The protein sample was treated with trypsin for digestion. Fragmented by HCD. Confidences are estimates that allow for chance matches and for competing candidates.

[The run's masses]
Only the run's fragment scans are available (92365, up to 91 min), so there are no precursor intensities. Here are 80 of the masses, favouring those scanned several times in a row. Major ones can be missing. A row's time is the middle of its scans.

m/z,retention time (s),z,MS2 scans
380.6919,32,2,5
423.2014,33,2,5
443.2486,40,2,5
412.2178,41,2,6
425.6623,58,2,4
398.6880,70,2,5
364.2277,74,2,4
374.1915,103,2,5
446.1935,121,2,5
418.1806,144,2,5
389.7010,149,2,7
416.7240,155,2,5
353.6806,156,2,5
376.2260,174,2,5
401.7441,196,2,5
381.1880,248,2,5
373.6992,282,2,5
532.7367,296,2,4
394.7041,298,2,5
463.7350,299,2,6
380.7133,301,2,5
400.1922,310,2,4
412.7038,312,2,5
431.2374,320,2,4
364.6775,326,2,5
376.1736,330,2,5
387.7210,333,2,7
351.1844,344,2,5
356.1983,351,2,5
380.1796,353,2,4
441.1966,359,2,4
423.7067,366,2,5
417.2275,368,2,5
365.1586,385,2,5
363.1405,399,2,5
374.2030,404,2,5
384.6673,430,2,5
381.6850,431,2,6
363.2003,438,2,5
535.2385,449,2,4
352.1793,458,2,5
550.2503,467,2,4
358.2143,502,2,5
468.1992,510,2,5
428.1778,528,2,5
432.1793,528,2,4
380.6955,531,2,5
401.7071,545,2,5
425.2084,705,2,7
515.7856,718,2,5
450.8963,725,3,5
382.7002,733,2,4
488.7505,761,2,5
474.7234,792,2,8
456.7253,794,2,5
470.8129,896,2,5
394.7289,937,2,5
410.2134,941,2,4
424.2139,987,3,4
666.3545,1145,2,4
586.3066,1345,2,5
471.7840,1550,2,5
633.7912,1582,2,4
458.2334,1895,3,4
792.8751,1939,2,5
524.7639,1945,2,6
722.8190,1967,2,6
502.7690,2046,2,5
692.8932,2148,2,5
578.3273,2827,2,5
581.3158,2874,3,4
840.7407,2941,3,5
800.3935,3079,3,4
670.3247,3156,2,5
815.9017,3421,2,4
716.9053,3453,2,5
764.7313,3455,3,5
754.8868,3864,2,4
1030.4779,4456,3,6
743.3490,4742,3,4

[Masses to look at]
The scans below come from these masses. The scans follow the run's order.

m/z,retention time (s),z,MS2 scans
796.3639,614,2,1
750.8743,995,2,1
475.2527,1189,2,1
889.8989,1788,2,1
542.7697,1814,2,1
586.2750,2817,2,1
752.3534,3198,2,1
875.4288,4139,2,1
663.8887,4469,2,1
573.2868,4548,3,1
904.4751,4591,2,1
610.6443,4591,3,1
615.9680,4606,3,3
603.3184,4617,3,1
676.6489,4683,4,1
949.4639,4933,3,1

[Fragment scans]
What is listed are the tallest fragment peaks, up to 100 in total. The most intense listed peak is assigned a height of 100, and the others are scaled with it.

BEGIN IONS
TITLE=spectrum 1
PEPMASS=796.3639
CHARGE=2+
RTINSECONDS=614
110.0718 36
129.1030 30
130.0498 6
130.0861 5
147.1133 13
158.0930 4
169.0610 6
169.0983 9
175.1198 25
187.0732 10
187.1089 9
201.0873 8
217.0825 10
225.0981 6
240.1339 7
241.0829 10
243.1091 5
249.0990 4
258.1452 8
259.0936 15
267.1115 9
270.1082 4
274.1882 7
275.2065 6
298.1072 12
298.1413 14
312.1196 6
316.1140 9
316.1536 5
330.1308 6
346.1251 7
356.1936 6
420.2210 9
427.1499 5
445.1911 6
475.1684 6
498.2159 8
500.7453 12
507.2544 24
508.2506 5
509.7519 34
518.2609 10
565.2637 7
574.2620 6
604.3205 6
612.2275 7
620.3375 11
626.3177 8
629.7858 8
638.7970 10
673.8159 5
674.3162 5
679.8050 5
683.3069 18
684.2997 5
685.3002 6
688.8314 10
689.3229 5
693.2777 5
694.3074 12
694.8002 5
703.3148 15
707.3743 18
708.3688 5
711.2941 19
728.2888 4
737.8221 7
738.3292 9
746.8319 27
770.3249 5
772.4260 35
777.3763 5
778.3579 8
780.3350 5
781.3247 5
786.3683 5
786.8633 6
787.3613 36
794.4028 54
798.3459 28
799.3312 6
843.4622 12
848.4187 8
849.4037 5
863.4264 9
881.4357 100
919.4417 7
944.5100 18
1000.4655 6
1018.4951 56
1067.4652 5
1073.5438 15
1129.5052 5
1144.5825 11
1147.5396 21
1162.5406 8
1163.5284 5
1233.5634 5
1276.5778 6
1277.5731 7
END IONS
Marked peaks:
- 175.1198: y1 +R
- 420.2210: y4 +SAS
- 507.2544: y5 +S
- 620.3375: y6 +I
- 707.3743: y7 +S
- 794.4028: y8 +S
- 881.4357: y9 +S
- 1018.4951: y10 +H
- 509.7519: y10 2+
- 1147.5396: y11 +E
- 1276.5778: y12 +E
- 638.7970: y12 2+
- 703.3148: y13 2+ +E
- 746.8319: y14 2+ +S
- 187.1089: b2 +VS
- 316.1536: b3 +E
- 445.1911: b4 +E
- 711.2941: b6 +EH
- 158.0930: y1-NH3
- 777.3763: y8-NH3
- 863.4264: y9-H2O
- 500.7453: y10-H2O 2+
- 565.2637: y11-H2O 2+
- 629.7858: y12-H2O 2+
- 694.3074: y13-H2O 2+
- 694.8002: y13-NH3 2+
- 737.8221: y14-H2O 2+
- 169.0983: b2-H2O
- 298.1413: b3-H2O
- 1067.4652: b10-H2O
- 683.3069: a6
- 787.3613: precursor-H2O 2+
- 217.0825: SE internal
- 225.0981: HS internal
- 241.0829: EE-H2O internal
- 249.0990: EH-H2O internal
- 259.0936: EE internal
- 267.1115: EH internal
- 346.1251: SEE internal
- 475.1684: SEEE internal
- 110.0718: imm H
- 738.3292: y14-H2O 2+ 13C
- 1277.5731: y12 13C
Top hit: VSEEEHSSSISSASR
Chance of being right: 99%
Runners-up: none found

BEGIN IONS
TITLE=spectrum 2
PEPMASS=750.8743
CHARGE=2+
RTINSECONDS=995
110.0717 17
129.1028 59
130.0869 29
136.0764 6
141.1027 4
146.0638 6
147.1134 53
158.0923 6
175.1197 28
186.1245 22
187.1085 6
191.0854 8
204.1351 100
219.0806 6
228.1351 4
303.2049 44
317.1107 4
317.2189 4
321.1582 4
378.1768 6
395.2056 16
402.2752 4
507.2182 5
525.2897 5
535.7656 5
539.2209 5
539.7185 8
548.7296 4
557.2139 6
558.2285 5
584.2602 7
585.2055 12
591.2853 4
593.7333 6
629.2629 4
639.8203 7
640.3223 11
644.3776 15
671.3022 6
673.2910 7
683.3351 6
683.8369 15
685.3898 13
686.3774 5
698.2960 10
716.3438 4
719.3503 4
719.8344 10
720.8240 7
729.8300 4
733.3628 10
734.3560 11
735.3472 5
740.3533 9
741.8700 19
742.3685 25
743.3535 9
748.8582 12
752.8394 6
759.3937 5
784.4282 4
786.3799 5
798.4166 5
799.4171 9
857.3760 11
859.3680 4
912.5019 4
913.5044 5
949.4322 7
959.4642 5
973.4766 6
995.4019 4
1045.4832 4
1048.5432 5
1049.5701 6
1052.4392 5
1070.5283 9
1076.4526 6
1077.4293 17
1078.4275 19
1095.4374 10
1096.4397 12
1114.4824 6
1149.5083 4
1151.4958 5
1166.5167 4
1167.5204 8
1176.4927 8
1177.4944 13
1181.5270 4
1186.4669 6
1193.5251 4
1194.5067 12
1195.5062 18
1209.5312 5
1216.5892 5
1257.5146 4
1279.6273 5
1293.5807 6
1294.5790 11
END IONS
Marked peaks:
- 175.1197: y1 +R
- 644.3776: y6
- 759.3937: y7 +D
- 1216.5892: y11
- 857.3760: b7
- 1114.4824: b10 +AGE
- 158.0923: y1-NH3
- 1070.5283: y10-H2O
- 535.7656: y10-H2O 2+
- 548.7296: b10-H2O 2+
- 741.8700: precursor-H2O 2+
- 742.3685: precursor-NH3 2+
Top hit: QRQEAEDAGEVLR
Chance of being right: 90%
Runners-up: none found

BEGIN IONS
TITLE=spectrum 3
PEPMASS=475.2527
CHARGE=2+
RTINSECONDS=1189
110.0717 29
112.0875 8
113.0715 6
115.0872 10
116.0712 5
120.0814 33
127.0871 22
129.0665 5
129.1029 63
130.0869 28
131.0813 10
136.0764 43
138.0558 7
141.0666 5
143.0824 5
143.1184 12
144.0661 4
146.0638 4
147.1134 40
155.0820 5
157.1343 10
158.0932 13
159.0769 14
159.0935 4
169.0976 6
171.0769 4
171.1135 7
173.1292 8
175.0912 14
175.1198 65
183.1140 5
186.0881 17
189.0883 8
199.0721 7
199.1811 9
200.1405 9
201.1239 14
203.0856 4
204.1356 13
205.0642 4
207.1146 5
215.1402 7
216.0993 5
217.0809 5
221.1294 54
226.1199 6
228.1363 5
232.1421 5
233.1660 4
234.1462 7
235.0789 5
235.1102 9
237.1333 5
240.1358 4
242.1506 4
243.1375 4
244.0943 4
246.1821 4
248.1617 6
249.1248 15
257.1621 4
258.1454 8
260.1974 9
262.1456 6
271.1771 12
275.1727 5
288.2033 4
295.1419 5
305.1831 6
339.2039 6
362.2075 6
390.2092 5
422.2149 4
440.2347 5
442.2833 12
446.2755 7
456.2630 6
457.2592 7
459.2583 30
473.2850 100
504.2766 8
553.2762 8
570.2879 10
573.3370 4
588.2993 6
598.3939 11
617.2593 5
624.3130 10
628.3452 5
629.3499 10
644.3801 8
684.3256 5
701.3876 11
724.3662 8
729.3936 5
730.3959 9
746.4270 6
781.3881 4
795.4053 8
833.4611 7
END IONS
Marked peaks:
- 147.1134: y1 +K
- 275.1727: y2 +Q
- 459.2583: y4 +PS
- 701.3876: y6 +IE
- 249.1248: b2 +TF
- 362.2075: b3 +I
- 129.1029: y1-H2O
- 130.0869: y1-NH3
- 257.1621: y2-H2O
- 258.1454: y2-NH3
- 221.1294: a2
- 120.0814: imm F
Top hit: TFIEPSQK
Chance of being right: 99%
Runners-up: none found

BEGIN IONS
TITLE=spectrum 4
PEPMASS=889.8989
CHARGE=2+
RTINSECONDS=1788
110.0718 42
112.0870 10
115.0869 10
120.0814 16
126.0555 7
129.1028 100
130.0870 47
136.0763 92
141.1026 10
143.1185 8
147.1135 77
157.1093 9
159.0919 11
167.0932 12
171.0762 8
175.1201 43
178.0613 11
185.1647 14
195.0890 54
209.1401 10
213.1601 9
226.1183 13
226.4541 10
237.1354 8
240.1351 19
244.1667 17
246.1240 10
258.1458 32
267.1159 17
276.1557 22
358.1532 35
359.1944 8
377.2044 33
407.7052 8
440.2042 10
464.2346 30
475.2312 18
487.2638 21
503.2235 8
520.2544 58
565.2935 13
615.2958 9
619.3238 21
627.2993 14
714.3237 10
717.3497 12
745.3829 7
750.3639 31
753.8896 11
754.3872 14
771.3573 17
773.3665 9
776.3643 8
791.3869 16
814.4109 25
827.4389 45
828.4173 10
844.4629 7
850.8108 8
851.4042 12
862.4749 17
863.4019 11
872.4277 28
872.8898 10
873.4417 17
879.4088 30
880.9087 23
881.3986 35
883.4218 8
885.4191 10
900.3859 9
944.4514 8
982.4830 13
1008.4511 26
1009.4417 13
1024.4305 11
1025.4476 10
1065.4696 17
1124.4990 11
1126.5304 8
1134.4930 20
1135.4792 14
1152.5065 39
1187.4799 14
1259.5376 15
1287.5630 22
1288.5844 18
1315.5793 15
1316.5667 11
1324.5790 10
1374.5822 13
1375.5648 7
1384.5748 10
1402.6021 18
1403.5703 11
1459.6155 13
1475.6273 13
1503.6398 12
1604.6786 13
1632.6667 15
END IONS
Marked peaks:
- 147.1135: y1 +K
- 276.1557: y2 +E
- 377.2044: y3 +T
- 464.2346: y4 +S
- 627.2993: y5 +Y
- 714.3237: y6 +S
- 771.3573: y7 +G
- 900.3859: y8 +E
- 1259.5376: y11 +VME
- 1374.5822: y12 +D
- 1475.6273: y13 +T
- 520.2544: b4
- 619.3238: b5 +V
- 750.3639: b6 +M
- 879.4088: b7 +E
- 440.2042: b7 2+
- 1008.4511: b8 +E
- 1065.4696: b9 +G
- 1152.5065: b10 +S
- 1315.5793: b11 +Y
- 1402.6021: b12 +S
- 1503.6398: b13 +T
- 129.1028: y1-H2O
- 130.0870: y1-NH3
- 258.1458: y2-H2O
- 359.1944: y3-H2O
- 1604.6786: y14-H2O
- 503.2235: b4-NH3
- 1134.4930: b10-H2O
- 1135.4792: b10-NH3
- 1384.5748: b12-H2O
- 880.9087: precursor-H2O 2+
- 881.3986: precursor-NH3 2+
- 112.0870: imm R-NH3
- 120.0814: imm F
- 136.0763: imm Y
Top hit: RFTDVMEEGSYSTEK
Chance of being right: 99%
Runners-up: none found

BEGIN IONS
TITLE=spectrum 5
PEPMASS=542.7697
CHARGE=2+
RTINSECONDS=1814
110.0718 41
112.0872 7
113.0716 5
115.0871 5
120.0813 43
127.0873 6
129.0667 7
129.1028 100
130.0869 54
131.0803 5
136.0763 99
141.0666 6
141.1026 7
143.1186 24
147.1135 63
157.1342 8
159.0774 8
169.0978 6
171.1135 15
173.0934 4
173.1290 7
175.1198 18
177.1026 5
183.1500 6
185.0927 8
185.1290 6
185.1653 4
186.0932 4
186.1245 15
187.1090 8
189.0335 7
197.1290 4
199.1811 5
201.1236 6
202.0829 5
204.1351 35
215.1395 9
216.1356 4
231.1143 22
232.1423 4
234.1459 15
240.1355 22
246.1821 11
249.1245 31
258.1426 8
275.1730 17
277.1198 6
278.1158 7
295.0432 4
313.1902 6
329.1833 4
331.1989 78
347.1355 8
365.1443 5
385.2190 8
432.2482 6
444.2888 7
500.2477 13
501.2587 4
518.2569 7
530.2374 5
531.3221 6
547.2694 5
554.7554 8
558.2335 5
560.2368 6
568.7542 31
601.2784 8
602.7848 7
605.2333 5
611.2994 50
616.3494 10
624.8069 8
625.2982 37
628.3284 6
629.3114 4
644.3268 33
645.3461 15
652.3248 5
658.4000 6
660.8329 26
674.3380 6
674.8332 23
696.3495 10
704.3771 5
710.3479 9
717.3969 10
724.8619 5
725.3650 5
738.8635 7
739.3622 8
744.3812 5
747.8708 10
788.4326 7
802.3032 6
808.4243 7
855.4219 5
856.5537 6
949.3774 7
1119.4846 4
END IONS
Marked peaks:
- 147.1135: y1 +K
- 234.1459: y2 +S
- 331.1989: y3 +P
- 444.2888: y4 +I
- 531.3221: y5 +S
- 808.4243: y7 +YN
- 277.1198: b2 +EF
- 129.1028: y1-H2O
- 130.0869: y1-NH3
- 216.1356: y2-H2O
- 313.1902: y3-H2O
- 628.3284: y6-NH3
- 249.1245: a2
- 347.1355: YNS-H2O internal
- 365.1443: YNS internal
- 120.0813: imm F
- 136.0763: imm Y
Top hit: EFYNSIPSK
Chance of being right: 98%
Runners-up: none found

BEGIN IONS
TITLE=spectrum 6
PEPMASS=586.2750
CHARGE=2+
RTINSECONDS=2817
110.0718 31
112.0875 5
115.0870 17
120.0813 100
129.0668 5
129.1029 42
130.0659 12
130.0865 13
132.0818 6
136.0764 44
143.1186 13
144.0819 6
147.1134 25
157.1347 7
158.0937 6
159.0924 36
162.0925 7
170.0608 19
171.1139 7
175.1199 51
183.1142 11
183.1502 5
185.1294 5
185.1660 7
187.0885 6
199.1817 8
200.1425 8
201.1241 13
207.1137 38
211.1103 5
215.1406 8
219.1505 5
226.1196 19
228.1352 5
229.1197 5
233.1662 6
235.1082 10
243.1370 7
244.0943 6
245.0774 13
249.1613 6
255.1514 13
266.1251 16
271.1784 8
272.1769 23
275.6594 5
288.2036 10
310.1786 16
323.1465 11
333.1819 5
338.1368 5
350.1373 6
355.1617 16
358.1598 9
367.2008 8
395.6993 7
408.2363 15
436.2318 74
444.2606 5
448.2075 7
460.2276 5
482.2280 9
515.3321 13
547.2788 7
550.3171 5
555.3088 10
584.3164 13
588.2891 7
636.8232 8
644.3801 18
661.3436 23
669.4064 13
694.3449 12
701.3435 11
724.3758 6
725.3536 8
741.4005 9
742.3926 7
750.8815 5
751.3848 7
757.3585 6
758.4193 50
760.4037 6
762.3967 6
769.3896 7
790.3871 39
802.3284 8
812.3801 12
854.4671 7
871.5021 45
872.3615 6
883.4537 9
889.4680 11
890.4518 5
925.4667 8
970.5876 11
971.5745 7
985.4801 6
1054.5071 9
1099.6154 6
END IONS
Marked peaks:
- 147.1134: y1 +K
- 310.1786: y2 +Y
- 367.2008: y3 +G
- 482.2280: y4 +N[Deamidated]
- 757.3585: y6 +FQ
- 129.1029: y1-H2O
- 130.0865: y1-NH3
- 272.1769: a2
- 120.0813: imm F
- 136.0764: imm Y
- 159.0924: imm W
Top hit: WIDFQN[Deamidated]GYK
Chance of being right: 95%
Runners-up: none found

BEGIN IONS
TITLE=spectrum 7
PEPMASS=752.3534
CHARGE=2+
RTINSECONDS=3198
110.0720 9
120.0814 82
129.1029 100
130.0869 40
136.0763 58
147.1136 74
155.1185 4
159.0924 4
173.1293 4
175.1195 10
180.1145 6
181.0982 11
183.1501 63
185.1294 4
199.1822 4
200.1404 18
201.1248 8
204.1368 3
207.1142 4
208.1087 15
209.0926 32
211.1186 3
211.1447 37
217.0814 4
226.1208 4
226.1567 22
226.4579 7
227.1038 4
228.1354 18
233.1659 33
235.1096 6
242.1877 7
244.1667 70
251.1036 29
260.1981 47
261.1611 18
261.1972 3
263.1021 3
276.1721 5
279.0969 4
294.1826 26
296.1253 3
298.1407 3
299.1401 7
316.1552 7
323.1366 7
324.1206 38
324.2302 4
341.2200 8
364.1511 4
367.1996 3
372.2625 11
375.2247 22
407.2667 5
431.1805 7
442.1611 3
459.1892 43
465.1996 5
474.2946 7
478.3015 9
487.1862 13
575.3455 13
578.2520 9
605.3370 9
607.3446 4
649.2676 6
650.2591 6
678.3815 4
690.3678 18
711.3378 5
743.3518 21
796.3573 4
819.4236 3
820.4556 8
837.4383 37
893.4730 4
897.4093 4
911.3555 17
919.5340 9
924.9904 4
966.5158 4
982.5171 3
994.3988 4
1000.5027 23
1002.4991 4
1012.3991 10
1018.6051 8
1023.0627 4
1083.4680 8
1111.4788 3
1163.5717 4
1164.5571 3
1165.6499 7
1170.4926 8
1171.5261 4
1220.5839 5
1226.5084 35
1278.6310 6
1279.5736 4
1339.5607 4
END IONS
Marked peaks:
- 147.1136: y1 +K
- 260.1981: y2 +L
- 375.2247: y3 +D
- 474.2946: y4 +V
- 575.3455: y5 +T
- 690.3678: y6 +D
- 837.4383: y7 +F
- 1000.5027: y8 +Y
- 1163.5717: y9 +Y
- 226.1208: b2 +QP
- 129.1029: y1-H2O
- 130.0869: y1-NH3
- 242.1877: y2-H2O
- 819.4236: y7-H2O
- 208.1087: b2-H2O
- 209.0926: b2-NH3
- 323.1366: b3-H2O
- 324.1206: b3-NH3
- 487.1862: b4-NH3
- 649.2676: b5-H2O
- 911.3555: b7-H2O
- 1012.3991: b8-H2O
- 1111.4788: b9-H2O
- 1226.5084: b10-H2O
- 743.3518: precursor-H2O 2+
- 173.1293: TV-CO internal
- 201.1248: TV internal
- 217.0814: DT internal
- 251.1036: DY-CO internal
- 263.1021: FD internal
- 279.0969: DY internal
- 364.1511: FDT internal
- 431.1805: DTVD internal
- 442.1611: DYY internal
- 120.0814: imm F
- 136.0763: imm Y
Top hit: QPDYYFDTVDLK
Chance of being right: 99%
Runners-up: none found
Another precursor seems to contribute: FSVSGEGEGDATYGK/2 at m/z 752.33, with y2 204.1368, b2 235.1096, y3 367.1996, y7 711.3378, y11 1083.4680, y12 1170.4926

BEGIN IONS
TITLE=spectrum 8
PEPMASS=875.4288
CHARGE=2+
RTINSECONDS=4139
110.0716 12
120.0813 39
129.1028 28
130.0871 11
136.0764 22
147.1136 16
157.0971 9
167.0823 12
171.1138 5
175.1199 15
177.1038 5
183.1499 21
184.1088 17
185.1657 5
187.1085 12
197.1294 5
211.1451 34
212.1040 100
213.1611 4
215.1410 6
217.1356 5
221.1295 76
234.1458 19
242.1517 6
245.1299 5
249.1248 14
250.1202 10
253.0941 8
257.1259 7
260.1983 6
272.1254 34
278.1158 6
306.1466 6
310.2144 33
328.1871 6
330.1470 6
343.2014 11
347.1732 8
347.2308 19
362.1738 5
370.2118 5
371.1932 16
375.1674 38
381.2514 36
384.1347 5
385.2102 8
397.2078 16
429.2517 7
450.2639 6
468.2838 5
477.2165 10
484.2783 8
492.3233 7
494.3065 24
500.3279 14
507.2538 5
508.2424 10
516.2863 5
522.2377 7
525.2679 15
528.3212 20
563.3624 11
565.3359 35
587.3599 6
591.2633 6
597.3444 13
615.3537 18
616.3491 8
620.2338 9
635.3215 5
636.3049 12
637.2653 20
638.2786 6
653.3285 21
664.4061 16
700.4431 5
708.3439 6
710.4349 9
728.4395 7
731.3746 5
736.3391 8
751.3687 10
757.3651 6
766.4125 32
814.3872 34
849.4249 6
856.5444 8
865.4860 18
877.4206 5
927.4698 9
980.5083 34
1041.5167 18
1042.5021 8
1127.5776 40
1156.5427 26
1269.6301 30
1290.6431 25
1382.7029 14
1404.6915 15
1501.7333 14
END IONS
Marked peaks:
- 147.1136: y1 +K
- 234.1458: y2 +S
- 397.2078: y3 +Y
- 525.2679: y4 +Q
- 653.3285: y5 +Q
- 766.4125: y6 +L
- 865.4860: y7 +V
- 980.5083: y8 +D
- 1127.5776: y9 +F
- 1290.6431: y10 +Y
- 1404.6915: y11 +N
- 1501.7333: y12 +P
- 751.3687: y12 2+
- 249.1248: b2 +TF
- 129.1028: y1-H2O
- 130.0871: y1-NH3
- 507.2538: y4-H2O
- 508.2424: y4-NH3
- 635.3215: y5-H2O
- 636.3049: y5-NH3
- 221.1295: a2
- 328.1871: DVL internal
- 362.1738: FDV internal
- 370.2118: LQQ internal
- 375.1674: PNY internal
- 522.2377: FPNY internal
- 637.2653: PNYFD internal
- 120.0813: imm F
- 136.0764: imm Y
Top hit: TFPNYFDVLQQYSK
Chance of being right: 99%
Runners-up: none found

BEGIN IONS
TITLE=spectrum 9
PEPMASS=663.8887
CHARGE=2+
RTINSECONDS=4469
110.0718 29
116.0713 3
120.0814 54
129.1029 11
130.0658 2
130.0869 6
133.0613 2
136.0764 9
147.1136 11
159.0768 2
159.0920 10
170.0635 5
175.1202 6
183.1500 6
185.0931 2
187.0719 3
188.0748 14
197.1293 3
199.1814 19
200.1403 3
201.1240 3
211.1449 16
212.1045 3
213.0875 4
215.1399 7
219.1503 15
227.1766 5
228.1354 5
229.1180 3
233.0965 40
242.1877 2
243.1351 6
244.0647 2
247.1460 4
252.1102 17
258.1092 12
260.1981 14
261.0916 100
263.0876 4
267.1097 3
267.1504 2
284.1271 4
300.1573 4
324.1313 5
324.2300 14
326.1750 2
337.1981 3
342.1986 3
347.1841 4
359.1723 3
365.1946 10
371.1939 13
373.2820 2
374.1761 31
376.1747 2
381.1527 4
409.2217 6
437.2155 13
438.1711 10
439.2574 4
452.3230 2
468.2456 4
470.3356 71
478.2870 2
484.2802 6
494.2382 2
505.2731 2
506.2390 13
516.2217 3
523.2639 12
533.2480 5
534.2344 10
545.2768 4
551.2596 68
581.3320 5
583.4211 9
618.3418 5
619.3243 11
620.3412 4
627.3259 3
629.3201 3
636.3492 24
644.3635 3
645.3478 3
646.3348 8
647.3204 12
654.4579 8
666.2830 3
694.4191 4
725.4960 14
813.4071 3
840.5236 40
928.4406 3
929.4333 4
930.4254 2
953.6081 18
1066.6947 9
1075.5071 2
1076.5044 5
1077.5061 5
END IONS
Marked peaks:
- 147.1136: y1 +K
- 260.1981: y2 +L
- 373.2820: y3 +L
- 470.3356: y4 +P
- 583.4211: y5 +L
- 654.4579: y6 +A
- 725.4960: y7 +A
- 840.5236: y8 +D
- 953.6081: y9 +I
- 1066.6947: y10 +L
- 261.0916: b2 +ME
- 374.1761: b3 +L
- 129.1029: y1-H2O
- 130.0869: y1-NH3
- 242.1877: y2-H2O
- 452.3230: y4-H2O
- 233.0965: a2
- 258.1092: DAA internal
- 300.1573: IDA internal
- 324.2300: LPL internal
- 371.1939: IDAA internal
Top hit: MELIDAALPLLK
Chance of being right: 99%
Runners-up: none found

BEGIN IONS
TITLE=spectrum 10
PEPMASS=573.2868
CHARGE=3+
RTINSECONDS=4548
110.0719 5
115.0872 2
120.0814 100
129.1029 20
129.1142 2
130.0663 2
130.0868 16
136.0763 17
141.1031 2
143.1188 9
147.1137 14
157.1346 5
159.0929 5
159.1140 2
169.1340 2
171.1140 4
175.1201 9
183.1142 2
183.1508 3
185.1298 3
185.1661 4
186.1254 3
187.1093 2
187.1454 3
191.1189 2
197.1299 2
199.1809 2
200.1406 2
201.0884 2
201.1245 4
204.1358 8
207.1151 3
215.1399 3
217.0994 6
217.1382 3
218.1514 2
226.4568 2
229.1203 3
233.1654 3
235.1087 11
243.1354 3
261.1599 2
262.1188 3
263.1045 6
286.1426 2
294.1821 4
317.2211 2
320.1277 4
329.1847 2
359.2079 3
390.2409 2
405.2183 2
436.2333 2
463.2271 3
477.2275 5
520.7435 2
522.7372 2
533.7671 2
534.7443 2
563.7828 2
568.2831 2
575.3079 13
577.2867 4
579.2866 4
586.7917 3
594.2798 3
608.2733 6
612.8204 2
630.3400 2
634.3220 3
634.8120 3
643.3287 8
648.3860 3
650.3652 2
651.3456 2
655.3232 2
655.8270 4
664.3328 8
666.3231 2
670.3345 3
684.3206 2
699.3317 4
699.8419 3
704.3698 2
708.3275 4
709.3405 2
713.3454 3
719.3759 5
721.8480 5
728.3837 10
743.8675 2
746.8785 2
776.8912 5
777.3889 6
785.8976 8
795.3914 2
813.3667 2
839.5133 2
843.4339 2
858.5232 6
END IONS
Marked peaks:
- 147.1137: y1 +K
- 204.1358: y2 +G
- 390.2409: y4 +SV
- 586.7917: y11 2+
- 643.3287: y12 2+ +L
- 728.3837: y14 2+ +GI
- 785.8976: y15 2+ +D
- 263.1045: b2 +FD
- 320.1277: b3 +G
- 129.1029: y1-H2O
- 130.0868: y1-NH3
- 186.1254: y2-H2O
- 187.1093: y2-NH3
- 634.3220: y12-H2O 2+
- 634.8120: y12-NH3 2+
- 719.3759: y14-H2O 2+
- 776.8912: y15-H2O 2+
- 777.3889: y15-NH3 2+
- 235.1087: a2
- 143.1188: GI-CO internal
- 171.1140: GI internal
- 183.1142: IS-H2O internal
- 201.1245: IS internal
- 286.1426: DGI internal
- 120.0814: imm F
Top hit: FDGILGLGFQEISVGK with a calcium ion in place of two protons (+37.947 Da) (unlocalised)
Chance of being right: 90%
Runners-up: none found

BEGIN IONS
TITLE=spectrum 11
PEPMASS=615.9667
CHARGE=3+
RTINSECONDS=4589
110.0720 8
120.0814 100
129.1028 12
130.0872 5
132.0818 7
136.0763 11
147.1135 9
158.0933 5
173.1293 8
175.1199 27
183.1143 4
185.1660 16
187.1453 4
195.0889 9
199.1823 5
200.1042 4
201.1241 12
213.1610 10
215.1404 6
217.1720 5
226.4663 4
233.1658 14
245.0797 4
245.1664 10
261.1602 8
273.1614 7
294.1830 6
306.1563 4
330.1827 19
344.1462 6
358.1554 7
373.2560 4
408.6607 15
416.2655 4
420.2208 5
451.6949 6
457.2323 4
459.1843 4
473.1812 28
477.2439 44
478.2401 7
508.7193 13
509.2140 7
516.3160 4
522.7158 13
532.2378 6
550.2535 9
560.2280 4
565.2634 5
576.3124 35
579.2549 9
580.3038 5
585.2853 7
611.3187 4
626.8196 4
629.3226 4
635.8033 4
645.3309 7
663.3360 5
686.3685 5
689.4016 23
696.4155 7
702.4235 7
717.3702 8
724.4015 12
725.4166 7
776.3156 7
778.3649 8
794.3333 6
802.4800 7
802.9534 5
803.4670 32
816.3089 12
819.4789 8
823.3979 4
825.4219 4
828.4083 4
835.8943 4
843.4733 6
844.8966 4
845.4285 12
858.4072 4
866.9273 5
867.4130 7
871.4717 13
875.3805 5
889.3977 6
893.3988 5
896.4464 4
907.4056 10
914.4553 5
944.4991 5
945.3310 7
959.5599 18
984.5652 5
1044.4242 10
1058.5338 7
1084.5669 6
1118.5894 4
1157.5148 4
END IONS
Marked peaks:
- 175.1199: y1 +R
- 420.2208: y4 +GST
- 477.2439: y5 +G
- 576.3124: y6 +V
- 689.4016: y7 +L
- 802.4800: y8 +I
- 823.3979: y15 2+
- 201.1241: b2 +LS
- 550.2535: b5 +FSD
- 663.3360: b6 +I
- 816.3089: b7 +D[Cation:Ca]
- 1044.4242: b9 +EV
- 1157.5148: b10 +I
- 158.0933: y1-NH3
- 858.4072: y16-NH3 2+
- 183.1143: b2-H2O
- 330.1827: b3-H2O
- 532.2378: b5-H2O
- 645.3309: b6-H2O
- 173.1293: a2
- 120.0814: imm F
Top hit: LSFSDIDEVILVGGSTR and a calcium ion in place of two protons (+37.947 Da), position not fixed by the fragments
Chance of being right: 90%
Runners-up: none found

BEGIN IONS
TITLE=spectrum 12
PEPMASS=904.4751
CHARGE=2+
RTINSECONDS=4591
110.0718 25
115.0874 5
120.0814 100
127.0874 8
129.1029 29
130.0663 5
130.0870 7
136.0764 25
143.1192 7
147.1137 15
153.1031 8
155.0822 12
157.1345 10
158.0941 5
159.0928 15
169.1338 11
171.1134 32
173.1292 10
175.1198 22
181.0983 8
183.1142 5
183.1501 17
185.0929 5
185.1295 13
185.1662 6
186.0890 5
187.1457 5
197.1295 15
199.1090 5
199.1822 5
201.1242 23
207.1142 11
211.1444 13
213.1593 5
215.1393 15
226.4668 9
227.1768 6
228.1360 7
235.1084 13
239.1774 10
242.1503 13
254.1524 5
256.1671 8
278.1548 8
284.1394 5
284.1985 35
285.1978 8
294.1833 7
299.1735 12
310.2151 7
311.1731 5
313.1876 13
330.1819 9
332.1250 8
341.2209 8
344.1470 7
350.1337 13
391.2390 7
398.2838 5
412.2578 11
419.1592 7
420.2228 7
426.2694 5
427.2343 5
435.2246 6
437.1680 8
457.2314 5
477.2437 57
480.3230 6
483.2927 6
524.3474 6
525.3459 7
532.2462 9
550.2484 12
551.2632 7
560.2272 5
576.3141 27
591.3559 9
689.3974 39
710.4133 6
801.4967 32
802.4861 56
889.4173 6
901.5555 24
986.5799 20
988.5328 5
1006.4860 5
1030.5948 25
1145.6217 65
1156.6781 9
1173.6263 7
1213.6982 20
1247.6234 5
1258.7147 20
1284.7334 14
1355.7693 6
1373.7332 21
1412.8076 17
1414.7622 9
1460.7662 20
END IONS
Relative to scan 11, this peptide measures about 37.94 Da lighter. Shared peaks include that scan's b2, b5, y1, y4, y5, y6, y7 and y8. Shifted by that mass: scan 11's b9 to 1006.4860.
Marked peaks:
- 175.1198: y1 +R
- 420.2228: y4 +GST
- 477.2437: y5 +G
- 576.3141: y6 +V
- 689.3974: y7 +L
- 802.4861: y8 +I
- 901.5555: y9 +V
- 1030.5948: y10 +E
- 1145.6217: y11 +D
- 1258.7147: y12 +I
- 1373.7332: y13 +D
- 1460.7662: y14 +S
- 201.1242: b2 +LS
- 435.2246: b4 +FS
- 550.2484: b5 +D
- 1006.4860: b9
- 158.0941: y1-NH3
- 183.1142: b2-H2O
- 330.1819: b3-H2O
- 532.2462: b5-H2O
- 173.1292: a2
- 185.1662: VI-CO internal
- 199.1822: IL-CO internal
- 207.1142: SF-CO internal
- 213.1593: VI internal
- 227.1768: IL internal
- 235.1084: SF internal
- 332.1250: FSD-H2O internal
- 344.1470: DID internal
- 350.1337: FSD internal
- 437.1680: SFSD internal
- 457.2314: IDEV internal
- 120.0814: imm F
Top hit: LSFSDIDEVILVGGSTR
Chance of being right: 99%
Runners-up: none found

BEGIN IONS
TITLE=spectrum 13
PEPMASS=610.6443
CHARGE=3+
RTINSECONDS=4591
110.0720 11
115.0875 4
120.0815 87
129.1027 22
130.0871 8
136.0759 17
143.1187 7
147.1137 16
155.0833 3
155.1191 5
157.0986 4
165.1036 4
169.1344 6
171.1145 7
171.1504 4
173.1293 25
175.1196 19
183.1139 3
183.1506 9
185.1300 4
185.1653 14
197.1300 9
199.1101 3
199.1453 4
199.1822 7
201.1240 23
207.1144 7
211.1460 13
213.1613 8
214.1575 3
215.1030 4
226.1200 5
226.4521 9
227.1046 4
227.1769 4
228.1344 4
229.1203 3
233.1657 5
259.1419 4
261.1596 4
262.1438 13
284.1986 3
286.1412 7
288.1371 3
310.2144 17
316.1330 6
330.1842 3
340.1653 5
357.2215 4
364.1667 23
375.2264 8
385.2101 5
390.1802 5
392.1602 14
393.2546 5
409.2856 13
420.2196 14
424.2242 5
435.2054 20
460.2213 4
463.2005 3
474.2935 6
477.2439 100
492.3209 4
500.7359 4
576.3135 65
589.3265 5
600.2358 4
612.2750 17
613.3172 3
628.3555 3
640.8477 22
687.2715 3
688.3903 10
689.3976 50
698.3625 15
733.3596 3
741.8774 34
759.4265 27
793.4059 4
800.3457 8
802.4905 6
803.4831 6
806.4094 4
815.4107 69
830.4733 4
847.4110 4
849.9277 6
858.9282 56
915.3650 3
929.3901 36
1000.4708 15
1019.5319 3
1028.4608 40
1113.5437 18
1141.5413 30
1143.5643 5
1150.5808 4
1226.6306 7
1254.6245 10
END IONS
Against scan 12, the neutral mass is about 21.98 Da heavier. Recurring here: scan 12's b2, y1, y4, y5, y6 and y7. Shifted by that mass: scan 12's b9 to 1028.4608.
Marked peaks:
- 175.1196: y1 +R
- 420.2196: y4 +GST
- 477.2439: y5 +G
- 576.3135: y6 +V
- 689.3976: y7 +L
- 640.8477: y12 2+
- 698.3625: y13 2+ +D
- 741.8774: y14 2+ +S
- 815.4107: y15 2+ +F
- 858.9282: y16 2+ +S
- 201.1240: b2 +LS
- 800.3457: b7
- 929.3901: b8 +E
- 1028.4608: b9 +V
- 1141.5413: b10 +I
- 1254.6245: b11 +L
- 259.1419: y2-NH3
- 460.2213: y5-NH3
- 1150.5808: y11-NH3
- 733.3596: y14-NH3 2+
- 806.4094: y15-H2O 2+
- 849.9277: y16-H2O 2+
- 183.1139: b2-H2O
- 330.1842: b3-H2O
- 173.1293: a2
- 1000.4708: a9
- 1113.5437: a10
- 1226.6306: a11
- 129.1027: VG-CO internal
- 157.0986: VG internal
- 185.1653: VI-CO internal
- 199.1822: IL-CO internal
- 213.1613: VI internal
- 227.1769: IL internal
- 229.1203: DI internal
- 120.0815: imm F
Top hit: LSFSDIDEVILVGGSTR + a sodium ion in place of a proton (+21.982 Da) (site open)
Chance of being right: 90%
Runners-up: none found

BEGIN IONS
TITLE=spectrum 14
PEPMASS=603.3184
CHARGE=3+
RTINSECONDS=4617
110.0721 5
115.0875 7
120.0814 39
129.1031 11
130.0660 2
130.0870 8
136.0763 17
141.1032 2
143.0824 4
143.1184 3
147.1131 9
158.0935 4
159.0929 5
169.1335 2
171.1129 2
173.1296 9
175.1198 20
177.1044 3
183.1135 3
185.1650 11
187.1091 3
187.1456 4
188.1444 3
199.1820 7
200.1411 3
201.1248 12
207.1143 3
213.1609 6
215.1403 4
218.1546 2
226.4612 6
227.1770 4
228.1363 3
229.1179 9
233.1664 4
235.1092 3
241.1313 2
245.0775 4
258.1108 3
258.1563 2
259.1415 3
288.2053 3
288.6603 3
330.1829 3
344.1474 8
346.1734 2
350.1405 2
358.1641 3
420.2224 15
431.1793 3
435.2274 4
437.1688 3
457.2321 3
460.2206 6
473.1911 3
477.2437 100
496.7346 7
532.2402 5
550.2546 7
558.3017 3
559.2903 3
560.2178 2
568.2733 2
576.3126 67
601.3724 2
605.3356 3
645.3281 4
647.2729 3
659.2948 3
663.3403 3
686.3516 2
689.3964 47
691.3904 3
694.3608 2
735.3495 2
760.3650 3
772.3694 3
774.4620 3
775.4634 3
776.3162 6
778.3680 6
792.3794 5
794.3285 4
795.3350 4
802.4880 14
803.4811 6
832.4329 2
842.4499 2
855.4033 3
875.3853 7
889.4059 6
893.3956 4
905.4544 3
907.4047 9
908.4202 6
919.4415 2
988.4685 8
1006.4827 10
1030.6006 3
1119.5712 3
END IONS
Same neutral mass as scan 12, at another charge and at about the same time. Shared peaks include scan 12's b9, y1, y4, y5, y6, y7, y8 and y10.
Marked peaks:
- 175.1198: y1 +R
- 420.2224: y4 +GST
- 477.2437: y5 +G
- 576.3126: y6 +V
- 288.6603: y6 2+
- 689.3964: y7 +L
- 802.4880: y8 +I
- 1030.6006: y10 +EV
- 201.1248: b2 +LS
- 435.2274: b4 +FS
- 550.2546: b5 +D
- 663.3403: b6 +I
- 778.3680: b7 +D
- 907.4047: b8 +E
- 1006.4827: b9 +V
- 1119.5712: b10 +I
- 158.0935: y1-NH3
- 258.1563: y2-H2O
- 259.1415: y2-NH3
- 346.1734: y3-NH3
- 460.2206: y5-NH3
- 558.3017: y6-H2O
- 559.2903: y6-NH3
- 183.1135: b2-H2O
- 330.1829: b3-H2O
- 532.2402: b5-H2O
- 645.3281: b6-H2O
- 760.3650: b7-H2O
- 889.4059: b8-H2O
- 988.4685: b9-H2O
- 173.1296: a2
- 185.1650: VI-CO internal
- 199.1820: IL-CO internal
- 207.1143: SF-CO internal
- 213.1609: VI internal
- 227.1770: IL internal
- 229.1179: DI internal
- 235.1092: SF internal
- 245.0775: DE internal
- 344.1474: DID internal
- 358.1641: IDE internal
- 431.1793: SDID internal
- 437.1688: SFSD internal
- 457.2321: IDEV internal
- 473.1911: DIDE internal
- 120.0814: imm F
Top hit: LSFSDIDEVILVGGSTR
Chance of being right: 99%
Runners-up: none found

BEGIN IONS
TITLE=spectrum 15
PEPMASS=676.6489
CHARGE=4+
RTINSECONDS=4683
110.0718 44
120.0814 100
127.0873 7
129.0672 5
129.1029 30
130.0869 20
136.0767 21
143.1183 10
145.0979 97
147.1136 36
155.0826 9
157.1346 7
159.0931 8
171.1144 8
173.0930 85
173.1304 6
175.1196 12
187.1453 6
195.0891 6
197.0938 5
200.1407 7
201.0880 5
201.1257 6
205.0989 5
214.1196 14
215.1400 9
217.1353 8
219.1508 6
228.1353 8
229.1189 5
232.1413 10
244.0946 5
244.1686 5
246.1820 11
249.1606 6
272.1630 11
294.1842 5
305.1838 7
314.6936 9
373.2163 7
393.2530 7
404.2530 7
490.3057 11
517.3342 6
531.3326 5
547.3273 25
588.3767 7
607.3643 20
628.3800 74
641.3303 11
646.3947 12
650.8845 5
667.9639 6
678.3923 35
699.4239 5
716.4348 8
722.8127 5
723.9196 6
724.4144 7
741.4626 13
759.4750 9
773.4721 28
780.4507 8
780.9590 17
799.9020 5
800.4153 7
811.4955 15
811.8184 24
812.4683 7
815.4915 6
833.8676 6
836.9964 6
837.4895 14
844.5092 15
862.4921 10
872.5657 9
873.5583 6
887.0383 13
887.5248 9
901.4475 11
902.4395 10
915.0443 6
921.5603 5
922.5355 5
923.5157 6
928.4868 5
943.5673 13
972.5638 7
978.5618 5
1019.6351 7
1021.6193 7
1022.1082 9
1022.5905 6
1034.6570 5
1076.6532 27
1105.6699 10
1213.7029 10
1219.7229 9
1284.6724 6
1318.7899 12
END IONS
Marked peaks:
- 147.1136: y1 +K
- 246.1820: y2 +V
- 393.2530: y3 +F
- 490.3057: y4 +P
- 547.3273: y5 +G
- 646.3947: y6 +V
- 759.4750: y7 +L
- 872.5657: y8 +L
- 1019.6351: y9 +F
- 1076.6532: y10 +G
- 1213.7029: y11 +H
- 607.3643: y11 2+
- 699.4239: y13 2+ +LA
- 773.4721: y22 3+
- 811.4955: y23 3+ +N
- 844.5092: y24 3+ +V
- 173.0930: b2 +TA
- 272.1630: b3 +V
- 1021.6193: b10
- 129.1029: y1-H2O
- 130.0869: y1-NH3
- 155.0826: b2-H2O
- 145.0979: a2
- 244.1686: a3
- 143.1183: AV-CO internal
- 171.1144: AV internal
- 195.0891: HG internal
- 201.1257: VE-CO internal
- 205.0989: GF internal
- 214.1196: VN internal
- 229.1189: VE internal
- 110.0718: imm H
- 120.0814: imm F
Top hit: TAVNPLLRGVEVGLAHGFLLVGPFVK
Chance of being right: 50%
Runners-up: TAVNPLLRGVEVGLAHGFLIVGPFVK, probability 50%
Leucine and isoleucine cannot be told apart here.

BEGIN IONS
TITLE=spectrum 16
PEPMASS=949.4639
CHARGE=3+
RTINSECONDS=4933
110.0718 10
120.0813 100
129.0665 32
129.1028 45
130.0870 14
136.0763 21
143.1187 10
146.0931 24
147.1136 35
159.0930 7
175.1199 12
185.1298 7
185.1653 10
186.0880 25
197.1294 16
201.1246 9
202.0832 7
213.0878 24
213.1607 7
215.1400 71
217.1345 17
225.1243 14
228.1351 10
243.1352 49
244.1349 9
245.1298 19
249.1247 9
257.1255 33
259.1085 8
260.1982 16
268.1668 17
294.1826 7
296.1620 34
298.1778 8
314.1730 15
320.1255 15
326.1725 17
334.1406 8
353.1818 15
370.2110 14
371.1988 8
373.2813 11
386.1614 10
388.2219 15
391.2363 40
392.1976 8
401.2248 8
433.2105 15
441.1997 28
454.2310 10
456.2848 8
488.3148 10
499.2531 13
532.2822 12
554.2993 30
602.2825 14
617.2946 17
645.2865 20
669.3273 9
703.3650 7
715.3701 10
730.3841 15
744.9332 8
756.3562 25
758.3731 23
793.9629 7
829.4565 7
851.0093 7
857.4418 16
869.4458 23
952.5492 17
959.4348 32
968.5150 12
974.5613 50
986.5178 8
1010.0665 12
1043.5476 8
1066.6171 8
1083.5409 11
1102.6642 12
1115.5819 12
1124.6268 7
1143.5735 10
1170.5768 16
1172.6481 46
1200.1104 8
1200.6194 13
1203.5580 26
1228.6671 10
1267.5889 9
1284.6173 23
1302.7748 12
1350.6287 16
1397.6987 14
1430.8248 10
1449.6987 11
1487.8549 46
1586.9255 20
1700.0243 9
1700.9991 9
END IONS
Marked peaks:
- 147.1136: y1 +K
- 294.1826: y2 +F
- 391.2363: y3 +P
- 554.2993: y4 +Y
- 669.3273: y5 +D
- 756.3562: y6 +S
- 869.4458: y7 +I
- 968.5150: y8 +V
- 1083.5409: y9 +D
- 1170.5768: y10 +S
- 1284.6173: y11 +N
- 1397.6987: y12 +L
- 456.2848: b4
- 959.4348: b9
- 1203.5580: b11 +PF
- 602.2825: b11 2+
- 1350.6287: b12 +F
- 1449.6987: b13 +V
- 129.1028: y1-H2O
- 130.0870: y1-NH3
- 1267.5889: y11-NH3
- 392.1976: PFF internal
- 120.0813: imm F
- 136.0763: imm Y
Top hit: DKLVDDSGEPFFVLNSDVISDYPFK
Chance of being right: 99%
Runners-up: none found

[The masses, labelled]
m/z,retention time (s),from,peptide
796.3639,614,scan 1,VSEEEHSSSISSASR
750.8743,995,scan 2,QRQEAEDAGEVLR
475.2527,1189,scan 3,TFIEPSQK
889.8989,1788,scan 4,RFTDVMEEGSYSTEK
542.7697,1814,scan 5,EFYNSIPSK
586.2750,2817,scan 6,WIDFQN[Deamidated]GYK
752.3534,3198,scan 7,QPDYYFDTVDLK
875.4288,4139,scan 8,TFPNYFDVLQQYSK
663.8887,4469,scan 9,MELIDAALPLLK
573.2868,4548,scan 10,"FDGILGLGFQEISVGK plus a calcium ion in place of two protons (+37.947 Da), site not determined"
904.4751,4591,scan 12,LSFSDIDEVILVGGSTR
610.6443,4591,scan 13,LSFSDIDEVILVGGSTR with a sodium ion in place of a proton (+21.982 Da); the site is not settled
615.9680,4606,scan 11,"LSFSDIDEVILVGGSTR plus a calcium ion in place of two protons (+37.947 Da), site not determined"
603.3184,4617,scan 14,LSFSDIDEVILVGGSTR
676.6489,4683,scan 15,TAVNPLLRGVEVGLAHGFLLVGPFVK (I or L uncertain)
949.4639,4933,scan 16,DKLVDDSGEPFFVLNSDVISDYPFK